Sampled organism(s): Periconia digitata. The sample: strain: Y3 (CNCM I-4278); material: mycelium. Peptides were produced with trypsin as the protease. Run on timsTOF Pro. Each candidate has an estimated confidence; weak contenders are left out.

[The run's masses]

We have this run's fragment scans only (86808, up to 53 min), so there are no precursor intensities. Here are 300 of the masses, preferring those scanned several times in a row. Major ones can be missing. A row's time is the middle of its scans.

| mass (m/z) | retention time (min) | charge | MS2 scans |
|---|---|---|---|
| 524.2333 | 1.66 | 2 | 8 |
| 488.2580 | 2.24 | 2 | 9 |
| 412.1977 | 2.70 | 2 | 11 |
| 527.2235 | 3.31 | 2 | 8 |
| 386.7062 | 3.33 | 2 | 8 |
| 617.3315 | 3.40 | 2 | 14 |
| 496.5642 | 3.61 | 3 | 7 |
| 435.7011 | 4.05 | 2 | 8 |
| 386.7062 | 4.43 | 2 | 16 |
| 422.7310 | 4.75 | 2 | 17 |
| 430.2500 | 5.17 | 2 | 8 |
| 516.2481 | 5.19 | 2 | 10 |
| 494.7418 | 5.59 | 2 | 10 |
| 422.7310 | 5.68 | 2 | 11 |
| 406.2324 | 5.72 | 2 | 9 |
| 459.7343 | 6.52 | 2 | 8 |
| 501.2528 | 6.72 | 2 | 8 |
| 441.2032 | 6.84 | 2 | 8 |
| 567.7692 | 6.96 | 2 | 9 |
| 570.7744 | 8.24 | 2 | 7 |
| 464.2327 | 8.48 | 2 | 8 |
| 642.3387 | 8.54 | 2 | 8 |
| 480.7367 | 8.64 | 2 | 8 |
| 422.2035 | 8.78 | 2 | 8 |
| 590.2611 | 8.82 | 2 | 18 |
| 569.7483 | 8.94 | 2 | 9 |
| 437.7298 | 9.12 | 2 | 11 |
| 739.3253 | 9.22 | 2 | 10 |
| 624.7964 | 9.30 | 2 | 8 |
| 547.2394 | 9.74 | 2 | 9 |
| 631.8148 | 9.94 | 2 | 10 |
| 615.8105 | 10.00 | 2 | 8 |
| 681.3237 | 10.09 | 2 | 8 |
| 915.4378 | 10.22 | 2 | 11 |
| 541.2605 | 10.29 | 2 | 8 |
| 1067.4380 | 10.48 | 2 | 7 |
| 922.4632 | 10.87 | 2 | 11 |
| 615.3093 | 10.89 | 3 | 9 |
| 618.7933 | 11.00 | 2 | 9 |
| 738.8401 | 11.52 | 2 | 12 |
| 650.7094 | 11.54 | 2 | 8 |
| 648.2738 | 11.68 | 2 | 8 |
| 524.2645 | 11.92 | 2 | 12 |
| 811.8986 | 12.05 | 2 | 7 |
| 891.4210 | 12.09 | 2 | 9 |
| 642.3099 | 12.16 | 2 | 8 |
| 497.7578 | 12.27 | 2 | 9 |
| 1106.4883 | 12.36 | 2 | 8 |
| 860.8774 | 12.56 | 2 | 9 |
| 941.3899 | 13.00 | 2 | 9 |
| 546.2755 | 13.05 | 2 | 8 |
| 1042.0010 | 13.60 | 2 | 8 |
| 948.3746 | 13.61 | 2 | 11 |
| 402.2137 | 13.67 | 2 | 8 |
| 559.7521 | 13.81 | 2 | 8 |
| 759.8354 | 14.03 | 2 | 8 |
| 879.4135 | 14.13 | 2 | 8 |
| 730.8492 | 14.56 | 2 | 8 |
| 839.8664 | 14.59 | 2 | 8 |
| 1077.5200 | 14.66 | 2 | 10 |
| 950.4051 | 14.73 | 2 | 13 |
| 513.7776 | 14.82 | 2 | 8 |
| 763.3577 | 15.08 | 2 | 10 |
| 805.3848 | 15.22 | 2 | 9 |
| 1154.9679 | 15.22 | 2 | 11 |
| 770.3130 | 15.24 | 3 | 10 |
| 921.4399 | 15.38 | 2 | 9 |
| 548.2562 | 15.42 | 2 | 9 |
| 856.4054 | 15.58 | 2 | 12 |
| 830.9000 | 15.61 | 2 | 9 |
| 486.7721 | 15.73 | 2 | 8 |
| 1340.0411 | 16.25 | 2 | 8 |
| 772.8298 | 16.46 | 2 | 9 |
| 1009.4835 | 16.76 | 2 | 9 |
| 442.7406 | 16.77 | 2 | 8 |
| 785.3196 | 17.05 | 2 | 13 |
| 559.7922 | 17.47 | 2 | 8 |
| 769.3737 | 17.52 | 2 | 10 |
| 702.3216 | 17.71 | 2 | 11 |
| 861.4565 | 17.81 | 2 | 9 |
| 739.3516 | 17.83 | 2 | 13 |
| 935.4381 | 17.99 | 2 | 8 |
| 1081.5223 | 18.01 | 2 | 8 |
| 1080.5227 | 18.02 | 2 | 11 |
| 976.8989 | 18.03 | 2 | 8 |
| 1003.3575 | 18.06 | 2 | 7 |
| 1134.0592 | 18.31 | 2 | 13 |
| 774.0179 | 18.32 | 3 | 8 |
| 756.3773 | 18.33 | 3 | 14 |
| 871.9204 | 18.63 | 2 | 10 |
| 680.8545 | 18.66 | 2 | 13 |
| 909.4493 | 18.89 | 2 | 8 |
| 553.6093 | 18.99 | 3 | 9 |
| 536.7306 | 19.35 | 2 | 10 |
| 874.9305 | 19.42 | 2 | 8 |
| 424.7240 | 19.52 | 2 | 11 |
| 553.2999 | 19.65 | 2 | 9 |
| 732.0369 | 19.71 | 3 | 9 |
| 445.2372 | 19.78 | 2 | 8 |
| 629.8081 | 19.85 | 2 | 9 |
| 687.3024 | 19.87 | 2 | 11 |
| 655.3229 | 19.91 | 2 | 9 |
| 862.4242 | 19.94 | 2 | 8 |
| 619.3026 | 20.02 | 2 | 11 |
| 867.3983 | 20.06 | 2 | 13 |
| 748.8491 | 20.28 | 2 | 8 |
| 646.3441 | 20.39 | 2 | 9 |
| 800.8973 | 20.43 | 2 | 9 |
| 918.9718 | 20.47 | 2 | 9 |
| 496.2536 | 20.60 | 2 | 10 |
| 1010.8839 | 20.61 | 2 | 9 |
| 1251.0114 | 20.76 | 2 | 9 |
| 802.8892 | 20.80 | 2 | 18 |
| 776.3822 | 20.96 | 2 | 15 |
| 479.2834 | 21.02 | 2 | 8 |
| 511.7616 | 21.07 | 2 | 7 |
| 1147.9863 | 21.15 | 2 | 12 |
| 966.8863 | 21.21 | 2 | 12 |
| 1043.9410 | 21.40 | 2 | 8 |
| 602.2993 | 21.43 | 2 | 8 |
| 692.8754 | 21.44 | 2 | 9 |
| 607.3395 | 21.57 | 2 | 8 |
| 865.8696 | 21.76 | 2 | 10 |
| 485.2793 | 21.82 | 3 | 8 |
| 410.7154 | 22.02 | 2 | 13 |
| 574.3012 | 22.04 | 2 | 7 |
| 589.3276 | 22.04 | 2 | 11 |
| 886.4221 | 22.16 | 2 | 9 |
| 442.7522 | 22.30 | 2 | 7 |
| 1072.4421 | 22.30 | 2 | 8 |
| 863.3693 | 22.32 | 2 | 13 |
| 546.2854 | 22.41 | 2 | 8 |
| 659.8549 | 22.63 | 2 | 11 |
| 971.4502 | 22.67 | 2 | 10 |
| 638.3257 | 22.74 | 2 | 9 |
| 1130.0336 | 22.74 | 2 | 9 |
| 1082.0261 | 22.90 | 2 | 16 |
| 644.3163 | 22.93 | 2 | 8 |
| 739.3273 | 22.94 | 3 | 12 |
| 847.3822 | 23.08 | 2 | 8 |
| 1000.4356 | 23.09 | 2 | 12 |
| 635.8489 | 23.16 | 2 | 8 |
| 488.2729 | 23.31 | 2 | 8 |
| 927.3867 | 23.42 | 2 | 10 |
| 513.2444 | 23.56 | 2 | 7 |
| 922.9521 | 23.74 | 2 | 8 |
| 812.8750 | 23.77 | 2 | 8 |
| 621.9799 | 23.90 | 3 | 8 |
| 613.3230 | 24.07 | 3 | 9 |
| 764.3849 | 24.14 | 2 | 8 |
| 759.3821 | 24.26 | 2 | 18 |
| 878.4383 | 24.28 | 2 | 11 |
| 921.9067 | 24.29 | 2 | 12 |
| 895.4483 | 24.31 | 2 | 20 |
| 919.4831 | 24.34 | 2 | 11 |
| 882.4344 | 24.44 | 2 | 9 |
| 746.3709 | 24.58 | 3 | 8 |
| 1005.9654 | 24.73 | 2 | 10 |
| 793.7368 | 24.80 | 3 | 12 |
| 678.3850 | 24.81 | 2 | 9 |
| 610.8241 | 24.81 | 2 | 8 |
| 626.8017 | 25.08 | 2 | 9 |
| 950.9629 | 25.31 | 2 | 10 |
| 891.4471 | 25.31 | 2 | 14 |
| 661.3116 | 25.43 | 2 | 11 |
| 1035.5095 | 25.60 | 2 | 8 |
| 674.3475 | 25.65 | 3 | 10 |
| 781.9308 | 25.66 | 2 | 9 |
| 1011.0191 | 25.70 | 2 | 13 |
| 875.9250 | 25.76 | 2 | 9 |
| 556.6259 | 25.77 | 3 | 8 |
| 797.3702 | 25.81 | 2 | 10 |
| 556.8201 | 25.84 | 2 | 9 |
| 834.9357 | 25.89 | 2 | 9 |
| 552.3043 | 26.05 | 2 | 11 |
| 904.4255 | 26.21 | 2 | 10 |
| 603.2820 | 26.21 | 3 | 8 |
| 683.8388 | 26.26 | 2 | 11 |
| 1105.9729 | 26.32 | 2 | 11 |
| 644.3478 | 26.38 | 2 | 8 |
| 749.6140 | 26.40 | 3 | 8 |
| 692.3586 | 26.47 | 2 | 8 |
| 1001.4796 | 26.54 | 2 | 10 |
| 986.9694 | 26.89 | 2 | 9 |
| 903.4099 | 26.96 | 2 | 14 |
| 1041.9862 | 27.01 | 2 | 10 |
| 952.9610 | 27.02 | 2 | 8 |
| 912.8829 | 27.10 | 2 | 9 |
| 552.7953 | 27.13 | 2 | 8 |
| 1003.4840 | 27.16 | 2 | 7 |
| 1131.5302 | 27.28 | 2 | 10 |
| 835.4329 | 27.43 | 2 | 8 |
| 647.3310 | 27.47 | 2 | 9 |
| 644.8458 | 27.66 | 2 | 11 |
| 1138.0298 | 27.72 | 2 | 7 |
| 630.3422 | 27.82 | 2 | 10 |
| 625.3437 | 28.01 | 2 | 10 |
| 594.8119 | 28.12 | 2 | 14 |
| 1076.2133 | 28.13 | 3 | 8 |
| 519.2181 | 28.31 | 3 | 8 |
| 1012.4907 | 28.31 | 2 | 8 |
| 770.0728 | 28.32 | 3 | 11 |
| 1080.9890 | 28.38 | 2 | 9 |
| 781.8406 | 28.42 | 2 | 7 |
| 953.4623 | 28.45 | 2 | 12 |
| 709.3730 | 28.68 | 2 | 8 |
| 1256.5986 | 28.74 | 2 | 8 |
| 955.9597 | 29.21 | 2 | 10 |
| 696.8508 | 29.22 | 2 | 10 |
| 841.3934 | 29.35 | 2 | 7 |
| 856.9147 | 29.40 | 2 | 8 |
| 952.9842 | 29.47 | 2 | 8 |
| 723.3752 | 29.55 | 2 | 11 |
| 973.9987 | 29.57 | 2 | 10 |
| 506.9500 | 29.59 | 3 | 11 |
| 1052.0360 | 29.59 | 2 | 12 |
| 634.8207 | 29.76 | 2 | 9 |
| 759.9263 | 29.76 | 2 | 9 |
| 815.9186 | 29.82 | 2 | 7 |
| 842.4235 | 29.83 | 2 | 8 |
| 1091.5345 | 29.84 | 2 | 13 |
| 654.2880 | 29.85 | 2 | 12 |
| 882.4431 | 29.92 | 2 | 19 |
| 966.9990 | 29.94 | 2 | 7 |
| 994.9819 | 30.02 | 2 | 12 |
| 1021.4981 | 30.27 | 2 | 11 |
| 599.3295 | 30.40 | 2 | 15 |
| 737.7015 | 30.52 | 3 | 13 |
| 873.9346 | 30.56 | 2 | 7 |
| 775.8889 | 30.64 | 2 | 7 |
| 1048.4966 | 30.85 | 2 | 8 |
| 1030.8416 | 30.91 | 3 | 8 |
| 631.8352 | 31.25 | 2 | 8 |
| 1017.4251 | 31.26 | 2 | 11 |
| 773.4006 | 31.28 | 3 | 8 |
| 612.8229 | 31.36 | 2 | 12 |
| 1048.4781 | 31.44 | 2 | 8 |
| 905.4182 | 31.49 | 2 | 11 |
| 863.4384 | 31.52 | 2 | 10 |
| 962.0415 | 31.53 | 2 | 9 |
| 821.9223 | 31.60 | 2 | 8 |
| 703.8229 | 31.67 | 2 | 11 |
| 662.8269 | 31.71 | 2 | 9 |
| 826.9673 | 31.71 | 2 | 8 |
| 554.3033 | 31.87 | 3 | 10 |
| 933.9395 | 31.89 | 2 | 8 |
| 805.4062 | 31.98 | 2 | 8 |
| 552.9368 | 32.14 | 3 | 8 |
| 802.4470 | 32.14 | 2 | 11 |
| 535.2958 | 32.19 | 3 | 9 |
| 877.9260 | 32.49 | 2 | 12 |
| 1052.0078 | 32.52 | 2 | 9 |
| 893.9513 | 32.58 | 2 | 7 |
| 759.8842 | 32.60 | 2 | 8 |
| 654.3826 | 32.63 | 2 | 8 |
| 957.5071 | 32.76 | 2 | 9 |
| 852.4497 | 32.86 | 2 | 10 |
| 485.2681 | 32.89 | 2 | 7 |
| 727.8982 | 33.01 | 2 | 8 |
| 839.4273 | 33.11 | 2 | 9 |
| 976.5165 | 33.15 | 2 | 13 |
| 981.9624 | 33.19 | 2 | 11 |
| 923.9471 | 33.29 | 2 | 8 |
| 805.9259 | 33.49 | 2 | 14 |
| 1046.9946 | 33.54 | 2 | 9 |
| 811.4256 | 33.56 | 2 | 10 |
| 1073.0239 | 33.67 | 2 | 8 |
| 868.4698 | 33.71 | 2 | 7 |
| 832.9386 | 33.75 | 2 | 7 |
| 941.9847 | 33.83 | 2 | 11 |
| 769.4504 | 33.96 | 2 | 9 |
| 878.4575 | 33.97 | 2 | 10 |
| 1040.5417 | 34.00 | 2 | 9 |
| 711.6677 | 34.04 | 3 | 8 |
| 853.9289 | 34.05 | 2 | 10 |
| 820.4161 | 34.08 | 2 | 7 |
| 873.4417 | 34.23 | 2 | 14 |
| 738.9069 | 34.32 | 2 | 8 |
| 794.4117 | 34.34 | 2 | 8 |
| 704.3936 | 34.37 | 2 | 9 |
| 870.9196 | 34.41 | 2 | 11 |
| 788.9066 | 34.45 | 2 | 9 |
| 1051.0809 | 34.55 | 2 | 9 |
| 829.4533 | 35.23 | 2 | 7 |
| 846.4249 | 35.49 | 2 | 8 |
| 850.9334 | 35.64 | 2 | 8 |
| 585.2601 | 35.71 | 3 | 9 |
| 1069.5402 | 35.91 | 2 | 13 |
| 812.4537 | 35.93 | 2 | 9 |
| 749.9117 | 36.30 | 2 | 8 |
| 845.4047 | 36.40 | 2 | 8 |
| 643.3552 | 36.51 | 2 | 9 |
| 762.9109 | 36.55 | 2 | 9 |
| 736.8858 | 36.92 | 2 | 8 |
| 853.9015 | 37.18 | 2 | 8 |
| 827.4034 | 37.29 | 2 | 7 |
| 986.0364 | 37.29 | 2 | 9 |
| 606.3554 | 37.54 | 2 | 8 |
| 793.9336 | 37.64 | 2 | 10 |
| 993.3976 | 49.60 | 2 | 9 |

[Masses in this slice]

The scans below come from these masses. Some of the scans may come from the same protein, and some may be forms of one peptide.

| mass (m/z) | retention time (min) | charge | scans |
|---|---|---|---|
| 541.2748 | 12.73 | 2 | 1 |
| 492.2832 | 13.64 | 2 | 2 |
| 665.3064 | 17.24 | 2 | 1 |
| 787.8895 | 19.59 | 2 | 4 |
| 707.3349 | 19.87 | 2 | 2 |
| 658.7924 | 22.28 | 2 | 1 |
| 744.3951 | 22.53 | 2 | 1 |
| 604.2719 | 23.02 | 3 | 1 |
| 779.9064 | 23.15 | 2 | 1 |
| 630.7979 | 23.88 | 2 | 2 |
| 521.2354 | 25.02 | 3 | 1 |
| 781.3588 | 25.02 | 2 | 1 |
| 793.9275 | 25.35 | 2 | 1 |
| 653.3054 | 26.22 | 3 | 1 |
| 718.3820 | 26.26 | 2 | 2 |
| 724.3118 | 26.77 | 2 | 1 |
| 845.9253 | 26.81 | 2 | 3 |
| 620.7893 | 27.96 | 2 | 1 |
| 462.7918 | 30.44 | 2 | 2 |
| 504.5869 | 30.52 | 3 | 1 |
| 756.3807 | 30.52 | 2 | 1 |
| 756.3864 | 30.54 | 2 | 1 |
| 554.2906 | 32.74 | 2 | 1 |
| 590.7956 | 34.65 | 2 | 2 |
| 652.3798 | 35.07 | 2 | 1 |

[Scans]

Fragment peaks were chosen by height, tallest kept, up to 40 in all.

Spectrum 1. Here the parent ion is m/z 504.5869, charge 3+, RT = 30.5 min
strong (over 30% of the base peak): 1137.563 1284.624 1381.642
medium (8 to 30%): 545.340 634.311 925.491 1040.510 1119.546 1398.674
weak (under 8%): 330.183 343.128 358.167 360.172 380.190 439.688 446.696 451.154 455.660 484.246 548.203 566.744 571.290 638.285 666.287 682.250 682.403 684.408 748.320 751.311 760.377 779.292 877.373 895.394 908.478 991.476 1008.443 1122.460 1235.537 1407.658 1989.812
Best candidate: LNFPDENHWVLK
Estimated confidence: 99%
Competing matches: none found
Interpreted peaks: y4 (545.34), y5 (682.40), y7 (925.49), y8 (1040.51), y9 (1137.56), y10 (1284.62), y11 (1398.67), y9-18 (1119.55), y10-17^2 (634.31), y11-17 (1381.64), b10-17 (1235.54)

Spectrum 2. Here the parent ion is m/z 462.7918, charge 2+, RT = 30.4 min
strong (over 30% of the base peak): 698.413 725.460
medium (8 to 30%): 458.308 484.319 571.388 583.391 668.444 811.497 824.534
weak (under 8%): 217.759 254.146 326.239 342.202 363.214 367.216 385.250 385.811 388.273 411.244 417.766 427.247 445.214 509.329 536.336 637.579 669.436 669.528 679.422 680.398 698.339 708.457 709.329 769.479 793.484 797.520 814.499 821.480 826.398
Best candidate: LIDVVLPR
Estimated confidence: 98%
Competing matches: none found
Interpreted peaks: y3 (385.25), y4 (484.32), y5 (583.39), y6 (698.41), y7 (811.50), b3 (342.20), y6-18 (680.40), y7-18 (793.48)
Probably co-isolated: VVGPLALVR (2+), giving y4 (458.31), y5 (571.39), y6 (668.44), y7 (725.46)

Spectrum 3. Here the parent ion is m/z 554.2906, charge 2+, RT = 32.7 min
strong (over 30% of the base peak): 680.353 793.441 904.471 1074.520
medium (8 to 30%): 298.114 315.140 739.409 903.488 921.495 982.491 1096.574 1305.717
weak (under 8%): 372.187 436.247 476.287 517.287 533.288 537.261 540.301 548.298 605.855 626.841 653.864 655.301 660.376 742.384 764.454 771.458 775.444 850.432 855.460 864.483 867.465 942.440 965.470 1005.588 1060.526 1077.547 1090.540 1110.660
Best candidate: WQIFLADSK
Estimated confidence: 99%
Competing matches: none found
Interpreted peaks: y5 (533.29), y6 (680.35), y7 (793.44), y8 (921.50), b2 (315.14), y8-18 (903.49), y8-17 (904.47), b2-17 (298.11), b6-17 (742.38)

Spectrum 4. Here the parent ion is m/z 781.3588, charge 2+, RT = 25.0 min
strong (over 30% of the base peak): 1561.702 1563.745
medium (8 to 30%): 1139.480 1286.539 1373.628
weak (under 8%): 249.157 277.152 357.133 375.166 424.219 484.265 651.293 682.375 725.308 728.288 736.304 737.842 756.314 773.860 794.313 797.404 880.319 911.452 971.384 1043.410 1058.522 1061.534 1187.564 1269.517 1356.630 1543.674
Best candidate: STGEEFNDILDGHK
Estimated confidence: 90%
Competing matches: none found
Interpreted peaks: y6 (682.38), y7 (797.40), y8 (911.45), y9 (1058.52), y10 (1187.56), y12 (1373.63), y13^2 (737.84), b8 (880.32), b4-18 (357.13), precursor (1561.70)

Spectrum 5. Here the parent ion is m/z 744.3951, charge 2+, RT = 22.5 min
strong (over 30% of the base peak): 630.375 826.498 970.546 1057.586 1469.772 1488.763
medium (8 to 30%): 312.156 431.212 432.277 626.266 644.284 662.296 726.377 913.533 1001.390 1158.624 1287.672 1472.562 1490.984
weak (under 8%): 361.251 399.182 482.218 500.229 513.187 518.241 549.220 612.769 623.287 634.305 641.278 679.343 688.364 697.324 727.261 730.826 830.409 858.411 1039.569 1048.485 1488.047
Best candidate: LSETSGSPVPTALTK
Estimated confidence: 99%
Competing matches: none found
Interpreted peaks: y3 (361.25), y4 (432.28), y6 (630.38), y8 (826.50), y9 (913.53), y10 (970.55), y11 (1057.59), y12 (1158.62), y13 (1287.67), b4 (431.21), b5 (518.24), b7 (662.30), b9 (858.41), y11-18 (1039.57), y14-17^2 (679.34), b3-18 (312.16), b5-18 (500.23), b7-18 (644.28)

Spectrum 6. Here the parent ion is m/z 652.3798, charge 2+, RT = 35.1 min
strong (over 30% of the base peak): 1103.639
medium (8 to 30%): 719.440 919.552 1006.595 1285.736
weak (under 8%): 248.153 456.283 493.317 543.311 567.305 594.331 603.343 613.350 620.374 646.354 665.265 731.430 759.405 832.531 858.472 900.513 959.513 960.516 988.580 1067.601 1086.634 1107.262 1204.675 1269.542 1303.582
Best candidate: VTPSSLVQFVVK
Estimated confidence: 99%
Competing matches: none found
Interpreted peaks: y5 (620.37), y6 (719.44), y7 (832.53), y8 (919.55), y9 (1006.60), y10 (1103.64), y11 (1204.68), b9 (959.51), y5-17 (603.34), y9-18 (988.58), y10-18^2 (543.31), y11-17^2 (594.33), b6-18 (567.31), b9 iso1 (960.52)

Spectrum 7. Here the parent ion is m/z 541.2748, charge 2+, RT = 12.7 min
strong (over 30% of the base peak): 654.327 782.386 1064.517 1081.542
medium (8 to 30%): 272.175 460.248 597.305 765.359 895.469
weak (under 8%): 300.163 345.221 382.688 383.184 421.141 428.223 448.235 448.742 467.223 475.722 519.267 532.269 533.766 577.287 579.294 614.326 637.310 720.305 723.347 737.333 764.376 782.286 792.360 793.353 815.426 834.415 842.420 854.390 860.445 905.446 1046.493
Best candidate: WIQGHDLGR
Estimated confidence: 99%
Competing matches: none found
Interpreted peaks: y3 (345.22), y4 (460.25), y5 (597.31), y6 (654.33), y7 (782.39), y8 (895.47), y8^2 (448.24), b3 (428.22), b6 (737.33), y5-18 (579.29), y7-18 (764.38), y7-17 (765.36), y7-18^2 (382.69), y7-17^2 (383.18), b6-17 (720.31), a2 (272.18), precursor-18^2 (532.27), precursor (1081.54)

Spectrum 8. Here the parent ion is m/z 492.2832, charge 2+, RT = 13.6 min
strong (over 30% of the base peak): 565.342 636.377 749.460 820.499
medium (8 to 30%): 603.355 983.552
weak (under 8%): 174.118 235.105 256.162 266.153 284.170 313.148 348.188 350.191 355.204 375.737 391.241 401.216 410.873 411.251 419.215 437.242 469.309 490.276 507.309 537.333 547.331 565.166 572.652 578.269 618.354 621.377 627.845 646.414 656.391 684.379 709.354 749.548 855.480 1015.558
Best candidate: YALAPIAHK
Estimated confidence: 99%
Competing matches: none found
Interpreted peaks: y2 (284.17), y3 (355.20), y5 (565.34), y6 (636.38), y7 (749.46), y8 (820.50), b2 (235.11), b3 (348.19), b4-18 (401.22), precursor (983.55), int. ALA (256.16)

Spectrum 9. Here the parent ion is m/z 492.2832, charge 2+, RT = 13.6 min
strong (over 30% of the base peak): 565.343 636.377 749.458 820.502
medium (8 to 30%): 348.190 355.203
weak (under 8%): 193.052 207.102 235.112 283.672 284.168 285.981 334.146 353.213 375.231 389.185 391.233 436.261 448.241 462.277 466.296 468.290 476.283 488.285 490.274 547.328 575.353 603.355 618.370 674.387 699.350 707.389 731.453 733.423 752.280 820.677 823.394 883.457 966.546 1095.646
The same precursor as scan 8 and at about the same time. The peaks in common include that scan's b2, b3, y2, y3, y5, y6, y7 and y8.
Best candidate: YALAPIAHK
Estimated confidence: 99%
Competing matches: none found
Interpreted peaks: y2 (284.17), y3 (355.20), y4 (468.29), y5 (565.34), y6 (636.38), y7 (749.46), y7^2 (375.23), y8 (820.50), b2 (235.11), b3 (348.19), int. ALAP (353.21)

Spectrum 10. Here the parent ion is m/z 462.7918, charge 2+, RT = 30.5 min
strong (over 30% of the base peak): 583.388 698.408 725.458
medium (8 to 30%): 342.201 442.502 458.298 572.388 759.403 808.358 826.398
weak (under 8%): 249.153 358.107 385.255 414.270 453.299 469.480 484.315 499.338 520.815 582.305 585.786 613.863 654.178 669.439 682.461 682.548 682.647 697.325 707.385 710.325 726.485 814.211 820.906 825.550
The same precursor as scan 2 and at about the same time. The peaks in common include scan 2's b3, y3, y4, y5 and y6.
Best candidate: LIDVVLPR
Estimated confidence: 99%
Competing matches: none found
Interpreted peaks: y3 (385.26), y4 (484.32), y5 (583.39), y6 (698.41), b3 (342.20)

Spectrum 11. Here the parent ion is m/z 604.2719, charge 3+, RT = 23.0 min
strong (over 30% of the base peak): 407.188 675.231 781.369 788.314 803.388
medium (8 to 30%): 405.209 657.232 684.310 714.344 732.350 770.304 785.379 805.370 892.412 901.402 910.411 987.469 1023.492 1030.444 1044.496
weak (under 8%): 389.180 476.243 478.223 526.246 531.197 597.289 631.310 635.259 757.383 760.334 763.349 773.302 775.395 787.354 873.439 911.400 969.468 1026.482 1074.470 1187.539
Best candidate: HDYDGSILEPSATYDK
Estimated confidence: 90%
Competing matches: none found
Interpreted peaks: y4 (526.25), y5 (597.29), y6 (684.31), y7 (781.37), y8 (910.41), y9 (1023.49), b6 (675.23), b7 (788.31), b8 (901.40), b9 (1030.44), y3-18 (407.19), y7-18 (763.35), y8-18 (892.41), b6-18 (657.23), b7-18 (770.30), int. PSATYD (635.26)

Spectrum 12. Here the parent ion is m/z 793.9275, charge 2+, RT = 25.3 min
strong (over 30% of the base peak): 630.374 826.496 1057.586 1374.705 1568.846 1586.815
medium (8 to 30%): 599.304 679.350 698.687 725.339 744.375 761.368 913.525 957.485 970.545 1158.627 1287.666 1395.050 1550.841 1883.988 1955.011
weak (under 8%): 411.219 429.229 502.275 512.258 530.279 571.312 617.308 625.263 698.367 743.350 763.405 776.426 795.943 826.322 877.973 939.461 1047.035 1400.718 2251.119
Relative to scan 5, the neutral mass is about 99.06 Da heavier. Shared peaks include that scan's y6, y8, y9, y10, y11, y12 and y13. Moved by the same mass: scan 5's b4 to 530.28 (b5 here), b5 to 617.31 (b6 here), b7 to 761.37 (b8 here), b9 to 957.49 (b10 here).
Best candidate: VLSETSGSPVPTALTK
Estimated confidence: 99%
Competing matches: none found
Interpreted peaks: y6 (630.37), y8 (826.50), y9 (913.53), y10 (970.55), y11 (1057.59), y12 (1158.63), y13 (1287.67), y14 (1374.71), b4 (429.23), b5 (530.28), b6 (617.31), b8 (761.37), b10 (957.49), y12-17^2 (571.31), y14-17^2 (679.35), b4-18 (411.22), b5-18 (512.26), b6-18 (599.30), b8-18 (743.35), b10-18 (939.46)

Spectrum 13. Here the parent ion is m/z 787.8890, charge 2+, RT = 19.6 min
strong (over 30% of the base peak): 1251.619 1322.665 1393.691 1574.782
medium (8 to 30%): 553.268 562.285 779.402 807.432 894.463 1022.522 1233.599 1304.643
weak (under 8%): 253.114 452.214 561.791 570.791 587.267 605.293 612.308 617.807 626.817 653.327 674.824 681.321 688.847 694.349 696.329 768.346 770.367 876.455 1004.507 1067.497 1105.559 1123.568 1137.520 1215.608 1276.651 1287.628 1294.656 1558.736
Best candidate: AIVTHDGISQTQAAY
Estimated confidence: 99%
Competing matches: none found
Interpreted peaks: y2 (253.11), y4 (452.21), y5 (553.27), y6 (681.32), y7 (768.35), b7 (694.35), b8 (807.43), b9 (894.46), b10 (1022.52), b11 (1123.57), b11^2 (562.29), b12 (1251.62), b13 (1322.67), b14 (1393.69), y11-17^2 (587.27), b9-18 (876.46), b10-18 (1004.51), b11-18 (1105.56), b12-18 (1233.60), b12-17^2 (617.81), b13-18 (1304.64), b13-17^2 (653.33), b14-17^2 (688.85), precursor (1574.78)

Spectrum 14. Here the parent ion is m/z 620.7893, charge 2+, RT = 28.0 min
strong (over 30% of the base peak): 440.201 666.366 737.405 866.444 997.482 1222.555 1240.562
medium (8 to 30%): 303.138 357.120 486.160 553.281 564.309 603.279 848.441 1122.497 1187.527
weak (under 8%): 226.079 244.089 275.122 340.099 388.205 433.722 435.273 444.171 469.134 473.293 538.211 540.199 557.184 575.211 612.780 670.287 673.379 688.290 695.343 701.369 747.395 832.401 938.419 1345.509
Best candidate: no confident match

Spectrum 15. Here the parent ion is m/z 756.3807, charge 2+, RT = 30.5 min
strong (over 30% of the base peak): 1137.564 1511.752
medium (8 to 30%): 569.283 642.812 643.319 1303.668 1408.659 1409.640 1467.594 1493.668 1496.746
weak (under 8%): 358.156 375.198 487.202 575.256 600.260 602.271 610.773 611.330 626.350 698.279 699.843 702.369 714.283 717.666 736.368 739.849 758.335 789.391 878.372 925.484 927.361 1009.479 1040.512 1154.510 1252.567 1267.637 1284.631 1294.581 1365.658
Same neutral mass as scan 1, in a different charge state and at about the same time. The peaks in common include that scan's y7, y8, y9 and y10.
Best candidate: LNFPDENHWVLK
Estimated confidence: 99%
Competing matches: none found
Interpreted peaks: y7 (925.48), y8 (1040.51), y9 (1137.56), y9^2 (569.28), y10 (1284.63), y10^2 (642.81), y11^2 (699.84), b3 (375.20), b10 (1252.57), b11 (1365.66), precursor (1511.75)

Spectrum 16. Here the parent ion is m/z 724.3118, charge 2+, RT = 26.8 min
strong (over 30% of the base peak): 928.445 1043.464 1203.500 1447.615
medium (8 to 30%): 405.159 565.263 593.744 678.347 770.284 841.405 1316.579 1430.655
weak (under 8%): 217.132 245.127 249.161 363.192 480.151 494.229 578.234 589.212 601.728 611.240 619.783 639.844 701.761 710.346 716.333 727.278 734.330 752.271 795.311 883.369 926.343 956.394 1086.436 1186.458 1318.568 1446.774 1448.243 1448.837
Best candidate: MIC(cam)DSYIAMDTK
Estimated confidence: 99%
Competing matches: none found
Interpreted peaks: y3 (363.19), y4 (494.23), y5 (565.26), y6 (678.35), y7 (841.41), y8 (928.45), y9 (1043.46), y10 (1203.50), y11 (1316.58), b2 (245.13), b3 (405.16), b6 (770.28), b7 (883.37), y10-17 (1186.46), y10-17^2 (593.74), b5-18 (589.21), b6-18 (752.27), precursor (1447.62)

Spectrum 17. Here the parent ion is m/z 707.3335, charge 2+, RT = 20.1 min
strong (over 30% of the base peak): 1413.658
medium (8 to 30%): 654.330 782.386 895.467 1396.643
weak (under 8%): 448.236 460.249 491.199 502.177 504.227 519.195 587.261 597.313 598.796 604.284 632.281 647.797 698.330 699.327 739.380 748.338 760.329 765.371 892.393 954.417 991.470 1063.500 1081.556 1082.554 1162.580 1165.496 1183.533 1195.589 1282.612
Against scan 7, this peptide measures about 332.12 Da heavier. Shared peaks include scan 7's y4, y5, y6, y7, y8 and y8^2. Shifted by that mass: that scan's b3 to 760.33 (b6 here).
Best candidate: MSNWIQGHDLGR
Estimated confidence: 99%
Competing matches: none found
Interpreted peaks: y4 (460.25), y5 (597.31), y6 (654.33), y7 (782.39), y8 (895.47), y8^2 (448.24), y9 (1081.56), y10 (1195.59), y11 (1282.61), b4 (519.20), b5 (632.28), b6 (760.33), b8 (954.42), y7-17 (765.37), b4-17 (502.18), b10-17 (1165.50), a5 (604.28), precursor-18^2 (698.33), precursor (1413.66)

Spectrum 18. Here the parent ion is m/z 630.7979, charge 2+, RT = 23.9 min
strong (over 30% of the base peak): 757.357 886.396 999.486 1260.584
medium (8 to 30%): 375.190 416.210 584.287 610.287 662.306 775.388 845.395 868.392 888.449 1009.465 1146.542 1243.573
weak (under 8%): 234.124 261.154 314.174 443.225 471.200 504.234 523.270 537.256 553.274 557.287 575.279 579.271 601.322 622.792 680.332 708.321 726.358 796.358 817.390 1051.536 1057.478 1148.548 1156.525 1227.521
Best candidate: NFLEFGHPDGK
Estimated confidence: 99%
Competing matches: none found
Interpreted peaks: y4 (416.21), y5 (553.27), y6 (610.29), y7 (757.36), y8 (886.40), y9 (999.49), y10 (1146.54), b4 (504.23), b6 (708.32), b7 (845.40), b9 (1057.48), y8-18 (868.39), a2 (234.12), a6 (680.33), a7 (817.39), precursor (1260.58)

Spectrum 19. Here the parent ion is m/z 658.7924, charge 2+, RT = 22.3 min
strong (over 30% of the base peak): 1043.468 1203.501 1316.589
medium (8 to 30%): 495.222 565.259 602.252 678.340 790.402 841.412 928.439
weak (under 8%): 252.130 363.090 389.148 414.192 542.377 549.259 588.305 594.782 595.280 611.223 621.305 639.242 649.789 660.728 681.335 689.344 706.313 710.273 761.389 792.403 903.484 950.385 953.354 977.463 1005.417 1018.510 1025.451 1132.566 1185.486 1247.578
Compared with scan 16, the neutral mass is about 131.04 Da lighter. Shared peaks include that scan's y5, y6, y7, y8, y9 and y10. Moved by the same mass: that scan's b6 to 639.24 (b5 here).
Best candidate: IC(cam)DSYIAMDTK
Estimated confidence: 99%
Competing matches: none found
Interpreted peaks: y5 (565.26), y6 (678.34), y7 (841.41), y8 (928.44), y9 (1043.47), y10 (1203.50), y10^2 (602.25), b3 (389.15), b5 (639.24), y9-18 (1025.45), y10-18 (1185.49), precursor-18^2 (649.79), precursor (1316.59)

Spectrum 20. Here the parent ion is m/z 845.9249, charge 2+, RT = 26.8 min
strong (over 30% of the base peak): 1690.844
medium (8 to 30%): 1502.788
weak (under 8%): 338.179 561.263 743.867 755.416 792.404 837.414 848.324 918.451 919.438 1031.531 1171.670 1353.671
Best candidate: STPQFVIHNTLDYR
Estimated confidence: 90%
Competing matches: none found
Interpreted peaks: y2 (338.18), y7 (918.45), y8 (1031.53), y12 (1502.79), b5 (561.26), b12 (1353.67), b7-18 (755.42), precursor-17^2 (837.41), precursor (1690.84)

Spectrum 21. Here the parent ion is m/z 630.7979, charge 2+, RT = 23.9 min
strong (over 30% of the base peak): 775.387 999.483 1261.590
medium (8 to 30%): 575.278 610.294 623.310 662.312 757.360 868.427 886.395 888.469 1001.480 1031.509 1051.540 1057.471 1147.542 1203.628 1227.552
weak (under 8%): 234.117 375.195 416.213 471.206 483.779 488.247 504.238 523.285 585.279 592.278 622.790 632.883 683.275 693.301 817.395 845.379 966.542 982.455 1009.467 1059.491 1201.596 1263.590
Same precursor as scan 18 and at about the same time. The peaks in common include scan 18's b4, b7, b9, y4, y6, y7, y8 and y9.
Best candidate: NFLEFGHPDGK
Estimated confidence: 99%
Competing matches: none found
Interpreted peaks: y4 (416.21), y6 (610.29), y7 (757.36), y8 (886.40), y9 (999.48), b3 (375.20), b4 (504.24), b7 (845.38), b9 (1057.47), y6-18 (592.28), y9-17 (982.46), a7 (817.40)

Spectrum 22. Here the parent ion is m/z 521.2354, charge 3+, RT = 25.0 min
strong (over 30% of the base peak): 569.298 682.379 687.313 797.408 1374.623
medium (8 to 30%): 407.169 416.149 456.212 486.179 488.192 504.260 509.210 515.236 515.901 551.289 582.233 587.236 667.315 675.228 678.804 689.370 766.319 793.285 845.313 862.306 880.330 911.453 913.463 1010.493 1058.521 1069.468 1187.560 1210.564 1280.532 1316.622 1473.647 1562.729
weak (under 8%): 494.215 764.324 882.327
The same neutral mass as scan 4, in a different charge state and at about the same time. The peaks in common include scan 4's b8, y6, y7, y8, y9 and y10.
Best candidate: STGEEFNDILDGHK
Estimated confidence: 99%
Competing matches: none found
Interpreted peaks: y4 (456.21), y5 (569.30), y6 (682.38), y7 (797.41), y8 (911.45), y9 (1058.52), y10 (1187.56), y11 (1316.62), y12^2 (687.31), b8 (880.33), y5-18 (551.29), y12-17^2 (678.80), b5-18 (486.18), b8-18 (862.31), precursor-18^3 (515.24)

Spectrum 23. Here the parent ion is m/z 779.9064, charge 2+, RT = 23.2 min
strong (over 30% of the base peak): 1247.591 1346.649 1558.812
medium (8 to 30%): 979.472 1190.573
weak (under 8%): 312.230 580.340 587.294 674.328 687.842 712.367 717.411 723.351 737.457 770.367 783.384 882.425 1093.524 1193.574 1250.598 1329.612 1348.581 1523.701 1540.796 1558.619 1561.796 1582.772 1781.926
Best candidate: IVVGPNPTGSTGFGQK
Estimated confidence: 90%
Competing matches: none found
Interpreted peaks: y9 (882.43), y10 (979.47), y11 (1093.52), y12 (1190.57), y13 (1247.59), y14 (1346.65), b3 (312.23), b6 (580.34), y14-17 (1329.61), precursor (1558.81)

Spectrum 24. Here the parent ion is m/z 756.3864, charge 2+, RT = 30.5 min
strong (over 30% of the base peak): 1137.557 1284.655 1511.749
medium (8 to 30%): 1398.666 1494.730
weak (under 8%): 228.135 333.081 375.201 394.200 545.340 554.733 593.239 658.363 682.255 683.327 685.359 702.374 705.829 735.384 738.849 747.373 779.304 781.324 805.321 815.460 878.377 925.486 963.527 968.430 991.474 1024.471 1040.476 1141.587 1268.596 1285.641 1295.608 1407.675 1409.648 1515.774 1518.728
Same precursor as scan 15 and at about the same time. Shared peaks include scan 15's b3, y7, y9 and y10.
Best candidate: LNFPDENHWVLK
Estimated confidence: 98%
Competing matches: none found
Interpreted peaks: y4 (545.34), y7 (925.49), y9 (1137.56), y10 (1284.66), y11 (1398.67), b2 (228.14), b3 (375.20), b11^2 (683.33), precursor-18^2 (747.37), precursor (1511.75), int. PDENHW (779.30)

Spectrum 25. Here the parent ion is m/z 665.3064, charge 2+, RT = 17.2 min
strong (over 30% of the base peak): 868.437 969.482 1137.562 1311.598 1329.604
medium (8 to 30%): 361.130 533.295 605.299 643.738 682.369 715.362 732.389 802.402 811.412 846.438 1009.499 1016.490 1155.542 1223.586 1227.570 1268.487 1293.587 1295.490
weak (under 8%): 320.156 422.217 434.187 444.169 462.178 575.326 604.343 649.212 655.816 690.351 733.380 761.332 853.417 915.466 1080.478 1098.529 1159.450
Best candidate: SSGETGELFSSTK
Estimated confidence: 99%
Competing matches: none found
Interpreted peaks: y4 (422.22), y6 (682.37), y7 (811.41), y8 (868.44), y9 (969.48), y10 (1098.53), y11 (1155.54), b4 (361.13), b5 (462.18), b8 (761.33), b5-18 (444.17), a5 (434.19), precursor (1329.60)

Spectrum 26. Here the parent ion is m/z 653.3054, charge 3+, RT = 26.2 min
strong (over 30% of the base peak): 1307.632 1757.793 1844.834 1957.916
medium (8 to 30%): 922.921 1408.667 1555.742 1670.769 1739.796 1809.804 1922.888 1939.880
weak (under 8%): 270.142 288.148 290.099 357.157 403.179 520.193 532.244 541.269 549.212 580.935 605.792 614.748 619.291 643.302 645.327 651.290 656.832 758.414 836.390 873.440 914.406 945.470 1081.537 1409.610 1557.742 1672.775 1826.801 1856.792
Best candidate: LSSDFTPEHADLIDNQR
Estimated confidence: 99%
Competing matches: none found
Interpreted peaks: y4 (532.24), y5 (645.33), y6 (758.41), y7 (873.44), y9 (1081.54), y9^2 (541.27), y10^2 (605.79), y11 (1307.63), y12 (1408.67), y13 (1555.74), y14 (1670.77), y15 (1757.79), y16 (1844.83), y16^2 (922.92), b4 (403.18), b6 (651.29), y15-18 (1739.80), y16-18 (1826.80), y16-17^2 (914.41), b3-18 (270.14), precursor (1957.92), int. SSD (290.10)

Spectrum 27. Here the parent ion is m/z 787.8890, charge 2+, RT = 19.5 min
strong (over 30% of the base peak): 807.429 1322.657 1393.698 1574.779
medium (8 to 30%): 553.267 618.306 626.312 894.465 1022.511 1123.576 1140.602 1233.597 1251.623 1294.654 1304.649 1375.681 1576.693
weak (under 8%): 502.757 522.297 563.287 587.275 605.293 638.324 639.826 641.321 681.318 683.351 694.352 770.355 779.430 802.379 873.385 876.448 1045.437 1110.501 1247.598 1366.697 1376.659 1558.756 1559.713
The same precursor as scan 13 and at about the same time. The peaks in common include scan 13's b9, b10, b11, b12, b13, b14, y5 and y6.
Best candidate: AIVTHDGISQTQAAY
Estimated confidence: 99%
Competing matches: none found
Interpreted peaks: y5 (553.27), y6 (681.32), b5 (522.30), b7 (694.35), b8 (807.43), b9 (894.47), b10 (1022.51), b11 (1123.58), b12 (1251.62), b12^2 (626.31), b13 (1322.66), b14 (1393.70), b9-18 (876.45), b10-18^2 (502.76), b12-18 (1233.60), b13-18 (1304.65), b14-18 (1375.68), b14-17 (1376.66), a8 (779.43), precursor (1574.78)

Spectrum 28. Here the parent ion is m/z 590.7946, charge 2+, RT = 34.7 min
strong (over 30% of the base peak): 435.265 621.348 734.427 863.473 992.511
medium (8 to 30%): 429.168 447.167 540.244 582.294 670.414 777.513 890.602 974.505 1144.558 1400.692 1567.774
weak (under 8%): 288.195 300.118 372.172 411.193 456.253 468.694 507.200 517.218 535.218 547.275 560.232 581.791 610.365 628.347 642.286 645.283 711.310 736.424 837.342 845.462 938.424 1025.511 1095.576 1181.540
Best candidate: STEELWFIR
Estimated confidence: 99%
Competing matches: none found
Interpreted peaks: y2 (288.20), y3 (435.27), y4 (621.35), y5 (734.43), y6 (863.47), y7 (992.51), y8^2 (547.28), b4 (447.17), y6-18 (845.46), y7-18 (974.51), b3-18 (300.12), precursor-18^2 (581.79), precursor-17^2 (582.29), int. EEL (372.17)

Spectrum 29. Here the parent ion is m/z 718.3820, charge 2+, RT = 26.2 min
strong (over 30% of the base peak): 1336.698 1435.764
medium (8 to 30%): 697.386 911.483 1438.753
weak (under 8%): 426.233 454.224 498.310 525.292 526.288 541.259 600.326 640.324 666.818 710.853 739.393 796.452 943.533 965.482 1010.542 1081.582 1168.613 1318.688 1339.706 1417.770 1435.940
Best candidate: VPASAVDVPEINPK
Estimated confidence: 99%
Competing matches: none found
Interpreted peaks: y5 (600.33), y6 (697.39), y7 (796.45), y8 (911.48), y9 (1010.54), y10 (1081.58), y11 (1168.61), y13 (1336.70), b5 (426.23), b6 (525.29), b7 (640.32), b8 (739.39), b10 (965.48), y13-18 (1318.69), precursor (1435.76), int. PEIN (454.22), int. PASAVD (541.26)

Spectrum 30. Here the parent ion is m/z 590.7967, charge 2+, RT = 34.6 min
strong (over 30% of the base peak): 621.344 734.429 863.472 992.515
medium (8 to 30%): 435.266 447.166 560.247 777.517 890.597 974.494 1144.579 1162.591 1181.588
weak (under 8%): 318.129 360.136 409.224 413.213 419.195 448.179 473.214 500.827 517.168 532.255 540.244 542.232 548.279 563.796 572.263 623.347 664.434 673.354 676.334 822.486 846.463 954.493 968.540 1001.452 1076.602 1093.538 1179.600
The same precursor as scan 28 and at about the same time. Recurring here: that scan's b4, y3, y4, y5, y6 and y7.
Best candidate: STEELWFIR
Estimated confidence: 99%
Competing matches: none found
Interpreted peaks: y3 (435.27), y4 (621.34), y5 (734.43), y6 (863.47), y7 (992.52), y8 (1093.54), b3 (318.13), b4 (447.17), b5 (560.25), y6-17 (846.46), y7-18 (974.49), b5-18 (542.23), a5 (532.26), int. TEE (360.14)

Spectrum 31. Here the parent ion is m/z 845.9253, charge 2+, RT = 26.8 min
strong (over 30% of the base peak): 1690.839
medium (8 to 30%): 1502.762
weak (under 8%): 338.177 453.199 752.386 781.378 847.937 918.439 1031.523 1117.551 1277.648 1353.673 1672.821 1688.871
Same precursor as scan 20 and at about the same time. Shared peaks include that scan's b12, y2, y7, y8 and y12.
Best candidate: STPQFVIHNTLDYR
Estimated confidence: 90%
Competing matches: none found
Interpreted peaks: y2 (338.18), y3 (453.20), y6 (781.38), y7 (918.44), y8 (1031.52), y10 (1277.65), y12 (1502.76), b12 (1353.67), precursor (1690.84)

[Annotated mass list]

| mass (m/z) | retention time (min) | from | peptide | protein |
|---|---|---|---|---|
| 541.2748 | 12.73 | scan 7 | WIQGHDLGR | Dipeptidyl-peptidase V (A0A9W4XWS1) |
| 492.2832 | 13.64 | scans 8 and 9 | YALAPIAHK | J domain-containing protein (A0A9W4ULK4) |
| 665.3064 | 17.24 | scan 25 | SSGETGELFSSTK | Dipeptidyl-peptidase V (A0A9W4XWS1) |
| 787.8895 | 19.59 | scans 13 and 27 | AIVTHDGISQTQAAY | Dipeptidyl-peptidase V (A0A9W4XWS1) |
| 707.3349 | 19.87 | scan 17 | MSNWIQGHDLGR | Dipeptidyl-peptidase V (A0A9W4XWS1) |
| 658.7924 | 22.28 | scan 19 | IC(cam)DSYIAMDTK | J domain-containing protein (A0A9W4ULK4) |
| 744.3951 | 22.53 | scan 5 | LSETSGSPVPTALTK | J domain-containing protein (A0A9W4ULK4) |
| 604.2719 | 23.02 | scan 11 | HDYDGSILEPSATYDK | Dipeptidyl-peptidase V (A0A9W4XWS1) |
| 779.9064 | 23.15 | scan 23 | IVVGPNPTGSTGFGQK | Dipeptidyl-peptidase V (A0A9W4XWS1) |
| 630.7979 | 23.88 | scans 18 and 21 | NFLEFGHPDGK | J domain-containing protein (A0A9W4ULK4) |
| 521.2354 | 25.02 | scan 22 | STGEEFNDILDGHK | J domain-containing protein (A0A9W4ULK4) |
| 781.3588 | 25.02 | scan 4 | STGEEFNDILDGHK | J domain-containing protein (A0A9W4ULK4) |
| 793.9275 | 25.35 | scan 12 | VLSETSGSPVPTALTK | J domain-containing protein (A0A9W4ULK4) |
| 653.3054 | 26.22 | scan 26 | LSSDFTPEHADLIDNQR | J domain-containing protein (A0A9W4ULK4) |
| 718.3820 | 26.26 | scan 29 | VPASAVDVPEINPK | J domain-containing protein (A0A9W4ULK4) |
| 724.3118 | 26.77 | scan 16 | MIC(cam)DSYIAMDTK | J domain-containing protein (A0A9W4ULK4) |
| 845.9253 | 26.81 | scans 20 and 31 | STPQFVIHNTLDYR | Dipeptidyl-peptidase V (A0A9W4XWS1) |
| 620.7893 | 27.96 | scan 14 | not assigned | - |
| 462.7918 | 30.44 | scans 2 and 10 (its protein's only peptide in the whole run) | LIDVVLPR | Large ribosomal subunit protein uL5m (A0A9W4XV44) (rests on one peptide) |
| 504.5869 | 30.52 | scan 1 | LNFPDENHWVLK | Dipeptidyl-peptidase V (A0A9W4XWS1) |
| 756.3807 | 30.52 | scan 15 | LNFPDENHWVLK | Dipeptidyl-peptidase V (A0A9W4XWS1) |
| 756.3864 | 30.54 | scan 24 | LNFPDENHWVLK | Dipeptidyl-peptidase V (A0A9W4XWS1) |
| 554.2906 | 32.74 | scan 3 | WQIFLADSK | J domain-containing protein (A0A9W4ULK4) |
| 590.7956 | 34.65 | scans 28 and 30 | STEELWFIR | Dipeptidyl-peptidase V (A0A9W4XWS1) |
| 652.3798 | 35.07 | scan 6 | VTPSSLVQFVVK | J domain-containing protein (A0A9W4ULK4) |

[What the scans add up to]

- Scans 1, 7, 11, 13, 15, 17, 20, 23, 24, 25, 27, 28, 30 and 31: 9 peptides of Dipeptidyl-peptidase V (PDIGIT_LOCUS14512, A0A9W4XWS1). These scans cover residues 429-441, 519-534, 581-592, 596-635, 646-659 and 682-693 of its 724 residues.
- Scans 3, 4, 5, 6, 8, 9, 12, 16, 18, 19, 21, 22, 26 and 29: 11 peptides of J domain-containing protein (PDIGIT_LOCUS9580, A0A9W4ULK4). These scans cover residues 48-64, 173-183, 262-275, 287-302, 342-350, 468-479, 483-496, 542-550 and 601-612 of its 689 residues.